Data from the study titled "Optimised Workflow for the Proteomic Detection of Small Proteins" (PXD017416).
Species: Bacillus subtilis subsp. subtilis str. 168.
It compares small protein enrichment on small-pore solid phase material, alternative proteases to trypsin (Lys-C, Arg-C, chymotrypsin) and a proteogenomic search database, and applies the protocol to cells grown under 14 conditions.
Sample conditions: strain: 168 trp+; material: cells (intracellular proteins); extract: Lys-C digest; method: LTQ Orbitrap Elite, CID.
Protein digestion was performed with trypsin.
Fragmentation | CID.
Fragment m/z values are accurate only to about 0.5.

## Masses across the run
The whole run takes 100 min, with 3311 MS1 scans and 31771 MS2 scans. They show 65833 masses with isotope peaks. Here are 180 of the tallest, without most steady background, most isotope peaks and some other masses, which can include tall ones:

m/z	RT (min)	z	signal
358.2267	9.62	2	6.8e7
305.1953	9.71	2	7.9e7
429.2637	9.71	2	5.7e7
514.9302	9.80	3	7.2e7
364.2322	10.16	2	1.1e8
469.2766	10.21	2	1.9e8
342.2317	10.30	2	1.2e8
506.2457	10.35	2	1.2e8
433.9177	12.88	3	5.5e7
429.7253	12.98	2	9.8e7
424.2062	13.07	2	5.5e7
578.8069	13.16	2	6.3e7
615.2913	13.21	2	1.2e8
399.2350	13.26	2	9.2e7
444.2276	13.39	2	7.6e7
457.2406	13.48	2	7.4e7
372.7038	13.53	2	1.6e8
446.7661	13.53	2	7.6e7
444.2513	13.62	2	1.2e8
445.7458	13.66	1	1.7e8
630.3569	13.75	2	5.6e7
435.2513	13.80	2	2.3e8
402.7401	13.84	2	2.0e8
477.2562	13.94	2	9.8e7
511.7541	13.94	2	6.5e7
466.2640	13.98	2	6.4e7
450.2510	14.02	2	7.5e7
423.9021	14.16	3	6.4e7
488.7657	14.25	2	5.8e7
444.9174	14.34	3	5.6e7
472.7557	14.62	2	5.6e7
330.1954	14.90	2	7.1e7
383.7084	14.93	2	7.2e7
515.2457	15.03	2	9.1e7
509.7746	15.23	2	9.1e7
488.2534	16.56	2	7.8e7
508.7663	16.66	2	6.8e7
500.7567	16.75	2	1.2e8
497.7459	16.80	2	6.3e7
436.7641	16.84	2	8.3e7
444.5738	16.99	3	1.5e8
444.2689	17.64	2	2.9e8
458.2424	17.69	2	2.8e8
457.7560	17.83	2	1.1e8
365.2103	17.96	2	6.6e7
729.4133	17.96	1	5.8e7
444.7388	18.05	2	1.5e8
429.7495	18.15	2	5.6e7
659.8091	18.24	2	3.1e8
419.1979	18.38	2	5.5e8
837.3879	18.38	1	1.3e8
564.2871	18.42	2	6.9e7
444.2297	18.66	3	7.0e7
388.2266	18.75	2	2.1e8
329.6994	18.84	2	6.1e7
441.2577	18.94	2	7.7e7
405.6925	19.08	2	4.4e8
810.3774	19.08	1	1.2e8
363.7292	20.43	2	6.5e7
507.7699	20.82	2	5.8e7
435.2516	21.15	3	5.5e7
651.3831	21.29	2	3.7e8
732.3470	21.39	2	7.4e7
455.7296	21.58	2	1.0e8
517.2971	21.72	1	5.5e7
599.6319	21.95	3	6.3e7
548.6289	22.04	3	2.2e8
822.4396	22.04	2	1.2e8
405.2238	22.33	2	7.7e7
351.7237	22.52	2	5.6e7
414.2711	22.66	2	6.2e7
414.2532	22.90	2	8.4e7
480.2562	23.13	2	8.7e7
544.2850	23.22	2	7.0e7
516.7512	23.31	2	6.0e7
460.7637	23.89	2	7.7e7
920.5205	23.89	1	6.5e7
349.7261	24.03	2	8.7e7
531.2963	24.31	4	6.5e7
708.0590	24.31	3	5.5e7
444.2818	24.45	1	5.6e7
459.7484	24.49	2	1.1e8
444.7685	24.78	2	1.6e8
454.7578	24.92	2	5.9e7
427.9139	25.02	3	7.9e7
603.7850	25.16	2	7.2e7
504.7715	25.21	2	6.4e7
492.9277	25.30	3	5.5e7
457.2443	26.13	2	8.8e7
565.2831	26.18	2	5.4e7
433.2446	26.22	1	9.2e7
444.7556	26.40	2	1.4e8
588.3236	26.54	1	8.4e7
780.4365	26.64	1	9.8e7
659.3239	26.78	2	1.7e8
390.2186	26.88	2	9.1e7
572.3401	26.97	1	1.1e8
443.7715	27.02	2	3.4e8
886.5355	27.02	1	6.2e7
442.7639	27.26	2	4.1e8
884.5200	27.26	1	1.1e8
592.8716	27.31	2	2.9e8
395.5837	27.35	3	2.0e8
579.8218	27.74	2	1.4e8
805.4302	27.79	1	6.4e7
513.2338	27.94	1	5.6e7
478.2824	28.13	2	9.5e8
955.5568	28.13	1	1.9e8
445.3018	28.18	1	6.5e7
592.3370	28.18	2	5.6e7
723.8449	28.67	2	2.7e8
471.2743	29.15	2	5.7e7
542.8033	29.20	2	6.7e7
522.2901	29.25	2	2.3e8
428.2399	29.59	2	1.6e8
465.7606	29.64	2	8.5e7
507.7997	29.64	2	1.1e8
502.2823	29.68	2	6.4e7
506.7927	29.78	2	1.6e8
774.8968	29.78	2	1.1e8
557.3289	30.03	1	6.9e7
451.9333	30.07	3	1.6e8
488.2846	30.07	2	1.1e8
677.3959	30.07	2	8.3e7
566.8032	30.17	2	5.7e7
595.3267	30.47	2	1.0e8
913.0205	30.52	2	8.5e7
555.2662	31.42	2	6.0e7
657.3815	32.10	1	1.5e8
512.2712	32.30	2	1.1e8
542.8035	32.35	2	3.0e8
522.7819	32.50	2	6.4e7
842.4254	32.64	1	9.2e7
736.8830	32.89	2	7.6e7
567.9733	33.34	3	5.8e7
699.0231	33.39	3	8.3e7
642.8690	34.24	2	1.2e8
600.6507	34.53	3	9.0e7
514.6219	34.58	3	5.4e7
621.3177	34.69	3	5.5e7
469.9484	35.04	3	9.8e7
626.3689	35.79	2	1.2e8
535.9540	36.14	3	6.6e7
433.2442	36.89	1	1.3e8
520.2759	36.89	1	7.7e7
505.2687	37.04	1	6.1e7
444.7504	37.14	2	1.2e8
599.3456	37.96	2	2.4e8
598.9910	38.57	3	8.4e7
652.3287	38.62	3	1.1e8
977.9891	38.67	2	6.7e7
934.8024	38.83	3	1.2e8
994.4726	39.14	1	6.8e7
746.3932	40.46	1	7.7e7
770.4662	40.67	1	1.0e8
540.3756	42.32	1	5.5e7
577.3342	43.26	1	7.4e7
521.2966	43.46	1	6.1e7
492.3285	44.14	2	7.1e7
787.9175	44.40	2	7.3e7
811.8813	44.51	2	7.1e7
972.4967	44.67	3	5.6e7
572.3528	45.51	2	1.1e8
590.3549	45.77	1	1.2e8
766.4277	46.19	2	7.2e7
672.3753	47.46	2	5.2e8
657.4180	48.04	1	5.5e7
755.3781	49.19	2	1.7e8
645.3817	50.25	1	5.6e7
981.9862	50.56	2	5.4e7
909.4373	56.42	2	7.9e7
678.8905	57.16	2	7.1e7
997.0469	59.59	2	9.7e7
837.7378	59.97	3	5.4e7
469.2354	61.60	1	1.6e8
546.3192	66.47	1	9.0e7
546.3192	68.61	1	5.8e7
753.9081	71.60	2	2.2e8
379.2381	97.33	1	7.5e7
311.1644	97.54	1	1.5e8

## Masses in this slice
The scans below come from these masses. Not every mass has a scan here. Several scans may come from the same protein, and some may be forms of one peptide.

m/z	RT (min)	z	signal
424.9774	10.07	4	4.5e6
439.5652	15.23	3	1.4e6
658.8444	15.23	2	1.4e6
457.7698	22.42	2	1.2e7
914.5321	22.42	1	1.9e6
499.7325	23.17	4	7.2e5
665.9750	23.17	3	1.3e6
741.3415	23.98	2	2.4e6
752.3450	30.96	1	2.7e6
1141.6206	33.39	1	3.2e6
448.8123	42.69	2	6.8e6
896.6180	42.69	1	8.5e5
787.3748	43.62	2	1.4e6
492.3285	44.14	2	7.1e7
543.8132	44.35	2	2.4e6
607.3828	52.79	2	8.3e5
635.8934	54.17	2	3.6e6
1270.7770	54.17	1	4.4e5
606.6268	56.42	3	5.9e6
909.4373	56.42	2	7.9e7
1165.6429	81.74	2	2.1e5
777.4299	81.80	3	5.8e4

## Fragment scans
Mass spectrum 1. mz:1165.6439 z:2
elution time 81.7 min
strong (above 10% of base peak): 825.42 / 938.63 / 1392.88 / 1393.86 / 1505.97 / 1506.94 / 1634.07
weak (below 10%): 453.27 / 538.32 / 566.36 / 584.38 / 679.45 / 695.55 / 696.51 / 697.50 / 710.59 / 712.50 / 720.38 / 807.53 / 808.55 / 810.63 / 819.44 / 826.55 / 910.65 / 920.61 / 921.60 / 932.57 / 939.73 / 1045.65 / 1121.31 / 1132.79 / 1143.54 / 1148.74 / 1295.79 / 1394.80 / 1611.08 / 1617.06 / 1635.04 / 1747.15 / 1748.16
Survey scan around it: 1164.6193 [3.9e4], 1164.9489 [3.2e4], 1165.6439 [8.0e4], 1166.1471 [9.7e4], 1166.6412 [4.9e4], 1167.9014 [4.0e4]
Best match: ELLDLLQLPYSIIVSEVEEK
Estimated confidence: near certain
Source protein: dTTP/UTP pyrophosphatase (maf, Q02169)
Peaks accounted for:
453.27: b4-H2O
566.36: b5-H2O
584.38: b5
679.45: b6-H2O
697.50: b6
720.38: y6
807.53: b7-H2O
819.44: y7
825.42: b7
826.55: b7 13C
910.65: a8
920.61: b8-H2O
932.57: y8
938.63: b8
939.73: b8 13C
1045.65: y9
1132.79: y10
1295.79: y11
1392.88: y12
1393.86: y12 13C
1505.97: y13
1506.94: y13 13C
1611.08: b14
1617.06: y14-NH3
1634.07: y14
1635.04: y14 13C
1747.15: y15
1748.16: y15 13C

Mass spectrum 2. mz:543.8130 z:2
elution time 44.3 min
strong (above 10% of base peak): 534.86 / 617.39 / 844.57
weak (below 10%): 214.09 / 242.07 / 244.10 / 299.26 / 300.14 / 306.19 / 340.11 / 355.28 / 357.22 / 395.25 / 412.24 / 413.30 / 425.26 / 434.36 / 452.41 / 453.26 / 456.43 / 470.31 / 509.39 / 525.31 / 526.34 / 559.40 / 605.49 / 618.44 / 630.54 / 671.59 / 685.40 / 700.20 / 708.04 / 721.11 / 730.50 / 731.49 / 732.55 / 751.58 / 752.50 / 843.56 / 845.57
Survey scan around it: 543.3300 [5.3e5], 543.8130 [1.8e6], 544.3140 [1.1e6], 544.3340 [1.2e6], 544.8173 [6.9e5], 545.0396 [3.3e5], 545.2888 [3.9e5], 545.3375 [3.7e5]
Best match: QDLIPYLPK
Estimated confidence: very likely
Source protein: Probable glycine dehydrogenase (decarboxylating) subunit 2 (gcvPB, P54377)
Peaks accounted for:
453.26: b4-NH3
470.31: b4
534.86: precursor-H2O++
617.39: y5
618.44: y5 13C

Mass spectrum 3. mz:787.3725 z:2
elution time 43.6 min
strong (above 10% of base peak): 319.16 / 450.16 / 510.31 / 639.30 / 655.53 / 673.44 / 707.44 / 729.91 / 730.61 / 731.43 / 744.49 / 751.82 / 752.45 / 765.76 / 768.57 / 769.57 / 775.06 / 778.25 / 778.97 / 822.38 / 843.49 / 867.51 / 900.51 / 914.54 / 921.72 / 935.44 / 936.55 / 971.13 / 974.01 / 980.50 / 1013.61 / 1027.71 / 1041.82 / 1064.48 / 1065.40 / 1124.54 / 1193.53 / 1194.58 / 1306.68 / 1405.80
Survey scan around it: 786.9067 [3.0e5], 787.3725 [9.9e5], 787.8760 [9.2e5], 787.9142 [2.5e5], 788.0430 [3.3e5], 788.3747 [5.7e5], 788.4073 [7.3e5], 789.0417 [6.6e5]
Best match: APVLEELDQEMGDK
Estimated confidence: near certain
Source protein: Thioredoxin (trxA, P14949)
Peaks accounted for:
319.16: y3
450.16: y4
510.31: b5
639.30: b6
707.44: y6
751.82: y13++
752.45: b7
778.25: precursor-H2O++
822.38: y7
867.51: b8
935.44: y8
936.55: y8 13C
1064.48: y9
1065.40: y9 13C
1124.54: b10
1193.53: y10
1194.58: y10 13C
1306.68: y11
1405.80: y12

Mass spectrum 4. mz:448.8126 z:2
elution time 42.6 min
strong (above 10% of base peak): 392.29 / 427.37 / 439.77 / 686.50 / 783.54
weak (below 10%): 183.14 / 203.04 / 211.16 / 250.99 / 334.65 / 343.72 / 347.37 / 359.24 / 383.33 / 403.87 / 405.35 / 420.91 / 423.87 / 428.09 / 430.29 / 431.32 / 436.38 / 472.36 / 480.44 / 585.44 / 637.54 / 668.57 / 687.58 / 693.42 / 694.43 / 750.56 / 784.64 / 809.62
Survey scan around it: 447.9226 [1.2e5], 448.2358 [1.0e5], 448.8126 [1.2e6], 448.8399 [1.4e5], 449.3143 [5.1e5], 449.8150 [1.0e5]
Best match: IPTLLVLK
Estimated confidence: near certain
Source protein: Thioredoxin (trxA, P14949)
Peaks accounted for:
183.14: a2
211.16: b2
359.24: y3
383.33: y7-H2O++
392.29: y7++
439.77: precursor-H2O++
472.36: y4
585.44: y5
668.57: y6-H2O
686.50: y6
687.58: y6 13C
750.56: b7
783.54: y7
784.64: y7 13C

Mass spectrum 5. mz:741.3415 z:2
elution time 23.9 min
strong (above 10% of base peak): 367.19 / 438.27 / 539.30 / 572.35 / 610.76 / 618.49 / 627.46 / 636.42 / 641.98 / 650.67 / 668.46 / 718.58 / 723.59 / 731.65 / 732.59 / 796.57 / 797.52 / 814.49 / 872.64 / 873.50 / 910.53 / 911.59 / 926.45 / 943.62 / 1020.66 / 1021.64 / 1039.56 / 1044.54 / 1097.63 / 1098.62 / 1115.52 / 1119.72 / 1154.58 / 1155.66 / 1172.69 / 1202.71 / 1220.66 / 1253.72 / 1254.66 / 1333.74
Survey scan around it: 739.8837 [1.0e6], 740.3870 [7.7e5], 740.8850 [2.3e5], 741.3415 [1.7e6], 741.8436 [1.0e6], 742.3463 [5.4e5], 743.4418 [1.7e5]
Best match: IDVDENQETAGKY
Estimated confidence: near certain
Source protein: Thioredoxin (trxA, P14949)
Peaks accounted for:
367.19: y3
438.27: y4
539.30: y5
572.35: b5
618.49: y11-H2O++
627.46: y11++
668.46: y6
796.57: y7
797.52: y7 13C
814.49: b7
910.53: y8
911.59: y8 13C
926.45: b8-NH3
943.62: b8
1039.56: y9
1044.54: b9
1097.63: b10-H2O
1098.62: b10-NH3
1115.52: b10
1154.58: y10
1155.66: y10 13C
1172.69: b11
1253.72: y11
1254.66: y11 13C

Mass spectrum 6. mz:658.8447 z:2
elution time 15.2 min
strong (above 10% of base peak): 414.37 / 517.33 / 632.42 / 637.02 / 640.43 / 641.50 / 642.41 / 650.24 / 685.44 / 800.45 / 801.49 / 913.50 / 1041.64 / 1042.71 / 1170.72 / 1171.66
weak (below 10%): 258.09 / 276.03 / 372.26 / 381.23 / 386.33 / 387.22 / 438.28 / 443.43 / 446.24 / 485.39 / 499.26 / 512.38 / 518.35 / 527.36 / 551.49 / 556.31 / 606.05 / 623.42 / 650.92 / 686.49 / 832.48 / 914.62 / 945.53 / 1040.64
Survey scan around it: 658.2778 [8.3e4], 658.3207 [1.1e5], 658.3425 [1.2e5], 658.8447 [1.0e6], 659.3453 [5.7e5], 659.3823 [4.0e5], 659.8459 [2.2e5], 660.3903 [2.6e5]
Best match: TNRLAEDIQEK
Estimated confidence: near certain
Source protein: UPF0478 protein YtxG (ytxG, P40779)
Peaks accounted for:
372.26: b3
381.23: y6++
386.33: y3-H2O
387.22: y3-NH3
485.39: b4
499.26: y4-H2O
517.33: y4
518.35: y4 13C
551.49: y9++
556.31: b5
632.42: y5
685.44: b6
686.49: b6 13C
800.45: b7
801.49: b7 13C
832.48: y7
913.50: b8
914.62: b8 13C
945.53: y8
1041.64: b9
1042.71: b9 13C
1170.72: b10
1171.66: b10 13C

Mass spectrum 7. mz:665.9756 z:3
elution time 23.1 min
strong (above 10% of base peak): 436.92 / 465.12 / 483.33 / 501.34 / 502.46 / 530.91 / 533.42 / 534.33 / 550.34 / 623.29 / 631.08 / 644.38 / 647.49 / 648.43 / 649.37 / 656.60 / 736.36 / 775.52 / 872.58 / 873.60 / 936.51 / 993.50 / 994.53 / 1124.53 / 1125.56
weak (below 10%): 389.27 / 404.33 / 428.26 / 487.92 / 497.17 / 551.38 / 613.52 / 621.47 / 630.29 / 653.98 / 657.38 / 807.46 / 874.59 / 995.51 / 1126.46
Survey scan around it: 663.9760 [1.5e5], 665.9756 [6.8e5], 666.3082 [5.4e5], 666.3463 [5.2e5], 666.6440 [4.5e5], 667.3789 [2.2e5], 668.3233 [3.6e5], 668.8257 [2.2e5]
Best match: ERDYGDAEGMPLEERTK
Estimated confidence: near certain
Source protein: Uncharacterized phosphatase PhoE (phoE, O07617)
Peaks accounted for:
404.33: y3
436.92: y7++
497.17: b9++
530.91: y9++
533.42: y4
621.47: b5
623.29: y16+++
631.08: y11++
644.38: y5-H2O
736.36: b6
775.52: y6
807.46: b7
872.58: y7
873.60: y7 13C
936.51: b8
993.50: b9
994.53: b9 13C
1124.53: b10
1125.56: b10 13C

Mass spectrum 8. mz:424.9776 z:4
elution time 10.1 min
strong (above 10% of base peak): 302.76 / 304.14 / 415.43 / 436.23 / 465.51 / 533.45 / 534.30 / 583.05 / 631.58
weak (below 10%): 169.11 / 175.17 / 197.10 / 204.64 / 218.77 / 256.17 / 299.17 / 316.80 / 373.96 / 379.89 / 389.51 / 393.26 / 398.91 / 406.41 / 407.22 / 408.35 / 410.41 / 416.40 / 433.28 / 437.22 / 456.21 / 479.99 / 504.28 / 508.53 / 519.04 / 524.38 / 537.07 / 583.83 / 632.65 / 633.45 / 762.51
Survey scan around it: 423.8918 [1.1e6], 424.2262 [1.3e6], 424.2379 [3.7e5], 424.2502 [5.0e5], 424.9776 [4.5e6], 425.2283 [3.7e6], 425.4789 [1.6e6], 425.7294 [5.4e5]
Best match: AARHPVLRYEAEER
Estimated confidence: near certain
Source protein: Probable glycine dehydrogenase (decarboxylating) subunit 2 (gcvPB, P54377)
Peaks accounted for:
175.17: y1
299.17: b3
304.14: y2
433.28: y3
436.23: b4
437.22: b4 13C
465.51: b12+++
504.28: y4
583.05: y9++
631.58: y10++

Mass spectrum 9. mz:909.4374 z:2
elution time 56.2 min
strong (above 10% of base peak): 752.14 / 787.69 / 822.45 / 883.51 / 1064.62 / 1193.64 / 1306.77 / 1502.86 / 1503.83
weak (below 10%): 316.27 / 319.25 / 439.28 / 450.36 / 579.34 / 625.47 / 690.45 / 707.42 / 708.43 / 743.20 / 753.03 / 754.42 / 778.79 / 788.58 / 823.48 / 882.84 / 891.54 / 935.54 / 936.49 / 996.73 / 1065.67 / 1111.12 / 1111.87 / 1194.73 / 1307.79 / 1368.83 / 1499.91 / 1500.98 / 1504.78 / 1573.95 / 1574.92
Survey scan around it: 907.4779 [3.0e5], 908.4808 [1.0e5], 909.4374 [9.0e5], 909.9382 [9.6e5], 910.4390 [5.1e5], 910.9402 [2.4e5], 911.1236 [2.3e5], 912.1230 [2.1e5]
Relative to scan 3, this peptide measures about 244.13 Da heavier. The peaks in common include that scan's y4, y6, y7, y8, y9, y10, y11 and y13++. Shifted by that mass: scan 3's b5 to 754.42 (b7 here), b6 to 883.51 (b8 here), b7 to 996.73 (b9 here), b8 to 1111.87 (b10 here), b10 to 1368.83 (b12 here).
Best match: MIAPVLEELDQEMGDK
Estimated confidence: near certain
Source protein: Thioredoxin (trxA, P14949)
Peaks accounted for:
316.27: b3
319.25: y3
450.36: y4
579.34: y5
625.47: b6
690.45: y6-NH3
707.42: y6
708.43: y6 13C
752.14: y13++
754.42: b7
787.69: y14++
822.45: y7
823.48: y7 13C
883.51: b8
935.54: y8
936.49: y8 13C
996.73: b9
1064.62: y9
1065.67: y9 13C
1111.87: b10
1193.64: y10
1194.73: y10 13C
1306.77: y11
1307.79: y11 13C
1368.83: b12
1499.91: b13
1500.98: b13 13C
1502.86: y13
1503.83: y13 13C
1573.95: y14
1574.92: y14 13C

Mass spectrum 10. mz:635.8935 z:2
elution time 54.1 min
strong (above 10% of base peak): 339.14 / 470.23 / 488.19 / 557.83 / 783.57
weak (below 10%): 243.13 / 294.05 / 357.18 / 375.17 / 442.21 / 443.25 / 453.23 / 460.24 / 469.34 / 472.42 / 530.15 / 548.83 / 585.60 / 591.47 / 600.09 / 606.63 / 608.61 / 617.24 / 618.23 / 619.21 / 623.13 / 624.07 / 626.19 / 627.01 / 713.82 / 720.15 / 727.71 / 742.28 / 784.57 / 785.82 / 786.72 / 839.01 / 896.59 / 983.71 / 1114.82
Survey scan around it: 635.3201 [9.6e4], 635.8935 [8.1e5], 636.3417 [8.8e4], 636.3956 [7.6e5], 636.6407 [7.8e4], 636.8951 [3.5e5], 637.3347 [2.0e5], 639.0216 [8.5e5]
Best match: GVMSIPTLLVLK
Estimated confidence: near certain
Source protein: Thioredoxin (trxA, P14949)
Peaks accounted for:
357.18: b4-H2O
460.24: a5
470.23: b5-H2O
488.19: b5
557.83: y10++
627.01: precursor-H2O++
783.57: y7
784.57: y7 13C
896.59: y8
983.71: y9
1114.82: y10

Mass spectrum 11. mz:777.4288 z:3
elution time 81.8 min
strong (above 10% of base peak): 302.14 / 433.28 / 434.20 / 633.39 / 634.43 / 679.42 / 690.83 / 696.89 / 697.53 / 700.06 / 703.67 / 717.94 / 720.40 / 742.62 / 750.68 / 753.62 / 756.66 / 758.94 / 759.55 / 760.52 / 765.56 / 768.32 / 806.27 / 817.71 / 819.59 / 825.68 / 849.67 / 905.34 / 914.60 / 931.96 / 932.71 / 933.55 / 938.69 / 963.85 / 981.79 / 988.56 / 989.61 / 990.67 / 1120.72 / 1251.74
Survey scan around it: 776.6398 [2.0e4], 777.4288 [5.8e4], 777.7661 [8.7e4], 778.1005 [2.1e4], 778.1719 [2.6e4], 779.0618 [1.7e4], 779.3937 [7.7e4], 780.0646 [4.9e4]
The same neutral mass as scan 1, in a different charge state and at about the same time. Recurring here: scan 1's b6, b7, b8, y6, y7 and y8.
Best match: ELLDLLQLPYSIIVSEVEEK
Estimated confidence: very likely
Source protein: dTTP/UTP pyrophosphatase (maf, Q02169)
Peaks accounted for:
633.39: y5
679.42: b6-H2O
696.89: y12++
697.53: b6
700.06: b12++
720.40: y6
753.62: y13++
756.66: b13++
806.27: b14++
817.71: y14++
819.59: y7
825.68: b7
849.67: b15++
905.34: b16-H2O++
932.71: y8
933.55: y8 13C
938.69: b8
963.85: b17++

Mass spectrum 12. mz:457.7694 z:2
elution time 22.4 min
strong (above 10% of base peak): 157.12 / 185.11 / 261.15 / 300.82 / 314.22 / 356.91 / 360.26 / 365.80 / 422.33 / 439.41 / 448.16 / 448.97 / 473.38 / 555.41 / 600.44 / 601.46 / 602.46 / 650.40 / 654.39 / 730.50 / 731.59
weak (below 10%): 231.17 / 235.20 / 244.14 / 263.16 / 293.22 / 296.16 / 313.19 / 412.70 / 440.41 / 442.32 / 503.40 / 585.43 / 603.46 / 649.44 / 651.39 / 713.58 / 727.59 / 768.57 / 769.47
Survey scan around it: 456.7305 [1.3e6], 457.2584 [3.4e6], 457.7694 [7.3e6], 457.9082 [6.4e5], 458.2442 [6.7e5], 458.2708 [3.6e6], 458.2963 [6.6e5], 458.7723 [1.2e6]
Best match: ALQELVNK
Estimated confidence: near certain
Source protein: Thioredoxin (trxA, P14949)
Peaks accounted for:
157.12: a2
185.11: b2
244.14: y2-NH3
261.15: y2
296.16: b3-NH3
313.19: b3
356.91: y6-H2O++
360.26: y3
365.80: y6++
422.33: y7++
442.32: b4
473.38: y4
555.41: b5
585.43: y5-NH3
602.46: y5
603.46: y5 13C
654.39: b6
730.50: y6
731.59: y6 13C
768.57: b7

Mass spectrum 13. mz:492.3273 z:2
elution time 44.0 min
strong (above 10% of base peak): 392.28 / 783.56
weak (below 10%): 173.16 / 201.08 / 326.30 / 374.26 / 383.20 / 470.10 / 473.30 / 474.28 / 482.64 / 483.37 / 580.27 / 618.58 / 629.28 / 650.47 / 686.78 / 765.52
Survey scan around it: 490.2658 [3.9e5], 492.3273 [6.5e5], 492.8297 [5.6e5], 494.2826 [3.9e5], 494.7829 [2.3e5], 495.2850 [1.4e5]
Best match: SIPTLLVLK
Estimated confidence: toss-up
Source protein: Thioredoxin (trxA, P14949), if the peptide is right
Peaks accounted for:
173.16: a2
201.08: b2
392.28: y7++
483.37: precursor-H2O++
783.56: y7

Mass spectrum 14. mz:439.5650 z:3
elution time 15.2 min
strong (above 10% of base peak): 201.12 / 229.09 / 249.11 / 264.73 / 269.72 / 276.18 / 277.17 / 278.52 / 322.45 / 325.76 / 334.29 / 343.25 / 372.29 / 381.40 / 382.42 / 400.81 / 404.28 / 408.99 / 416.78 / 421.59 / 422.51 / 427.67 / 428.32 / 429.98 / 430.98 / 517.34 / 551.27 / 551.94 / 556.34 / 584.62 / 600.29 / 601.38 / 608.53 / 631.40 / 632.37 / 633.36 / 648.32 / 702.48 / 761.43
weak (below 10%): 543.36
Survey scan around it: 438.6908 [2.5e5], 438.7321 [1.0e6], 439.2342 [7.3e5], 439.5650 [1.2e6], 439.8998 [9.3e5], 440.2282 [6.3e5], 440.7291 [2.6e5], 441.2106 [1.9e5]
The same neutral mass as scan 6, in a different charge state and at about the same time. Shared peaks include scan 6's b3, b5, y4, y5, y6++ and y9++.
Best match: TNRLAEDIQEK
Estimated confidence: near certain
Source protein: UPF0478 protein YtxG (ytxG, P40779)
Peaks accounted for:
269.72: b5-H2O++
276.18: y2
334.29: b6-H2O++
343.25: b6++
372.29: b3
381.40: y6++
400.81: b7++
404.28: y3
416.78: y7++
517.34: y4
551.27: y9++
556.34: b5
608.53: y10++
632.37: y5
633.36: y5 13C
761.43: y6

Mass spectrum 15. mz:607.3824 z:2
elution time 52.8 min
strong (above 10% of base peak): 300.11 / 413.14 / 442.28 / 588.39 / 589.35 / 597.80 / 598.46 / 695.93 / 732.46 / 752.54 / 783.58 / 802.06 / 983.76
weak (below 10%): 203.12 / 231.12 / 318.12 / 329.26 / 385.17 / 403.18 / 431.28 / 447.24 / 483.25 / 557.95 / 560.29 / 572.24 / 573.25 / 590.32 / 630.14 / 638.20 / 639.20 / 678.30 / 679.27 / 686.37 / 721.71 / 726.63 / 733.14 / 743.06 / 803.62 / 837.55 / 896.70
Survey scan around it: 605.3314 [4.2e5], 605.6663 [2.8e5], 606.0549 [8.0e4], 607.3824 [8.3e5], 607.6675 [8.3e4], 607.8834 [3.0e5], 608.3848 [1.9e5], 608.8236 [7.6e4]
Relative to scan 10, this peptide measures about 57.02 Da lighter. Shared peaks include scan 10's y7, y8, y9 and y10++. Shifted by that mass: scan 10's b5 to 431.28 (b4 here).
Best match: VMSIPTLLVLK
Estimated confidence: near certain
Source protein: Thioredoxin (trxA, P14949)
Peaks accounted for:
203.12: a2
231.12: b2
300.11: b3-H2O
318.12: b3
413.14: b4-H2O
431.28: b4
557.95: y10++
598.46: precursor-H2O++
783.58: y7
837.55: b8-H2O
896.70: y8
983.76: y9

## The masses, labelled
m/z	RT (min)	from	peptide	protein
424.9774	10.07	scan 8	AARHPVLRYEAEER	gcvPB
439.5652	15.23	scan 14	TNRLAEDIQEK	ytxG
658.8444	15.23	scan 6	TNRLAEDIQEK	ytxG
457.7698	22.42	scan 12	ALQELVNK	trxA
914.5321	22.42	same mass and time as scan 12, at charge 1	ALQELVNK	trxA
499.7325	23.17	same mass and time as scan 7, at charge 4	ERDYGDAEGMPLEERTK	phoE
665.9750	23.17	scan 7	ERDYGDAEGMPLEERTK	phoE
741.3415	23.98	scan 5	IDVDENQETAGKY	trxA
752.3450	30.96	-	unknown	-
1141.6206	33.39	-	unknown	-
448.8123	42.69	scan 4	IPTLLVLK	trxA
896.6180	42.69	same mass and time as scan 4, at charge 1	IPTLLVLK	trxA
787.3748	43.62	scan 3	APVLEELDQEMGDK	trxA
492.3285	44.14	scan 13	SIPTLLVLK (uncertain)	trxA, if the peptide is right
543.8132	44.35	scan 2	QDLIPYLPK	gcvPB
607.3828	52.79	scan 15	VMSIPTLLVLK	trxA
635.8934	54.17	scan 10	GVMSIPTLLVLK	trxA
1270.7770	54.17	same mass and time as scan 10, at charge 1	GVMSIPTLLVLK	trxA
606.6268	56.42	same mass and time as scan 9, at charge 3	MIAPVLEELDQEMGDK	trxA
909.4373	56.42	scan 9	MIAPVLEELDQEMGDK	trxA
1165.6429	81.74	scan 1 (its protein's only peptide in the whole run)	ELLDLLQLPYSIIVSEVEEK	maf (rests on one peptide)
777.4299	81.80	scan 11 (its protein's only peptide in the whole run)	ELLDLLQLPYSIIVSEVEEK	maf (rests on one peptide)

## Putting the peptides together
- Scans 2 and 8: 2 peptides of Probable glycine dehydrogenase (decarboxylating) subunit 2 (gcvPB, P54377). These scans cover residues 293-301 and 475-488 of its 488 residues.
- Scans 3, 4, 5, 9, 10, 12 and 15: 7 peptides of Thioredoxin (trxA, P14949). These scans cover residues 34-49, 55-79 and 95-102 of its 104 residues. Scan 13 may belong here too.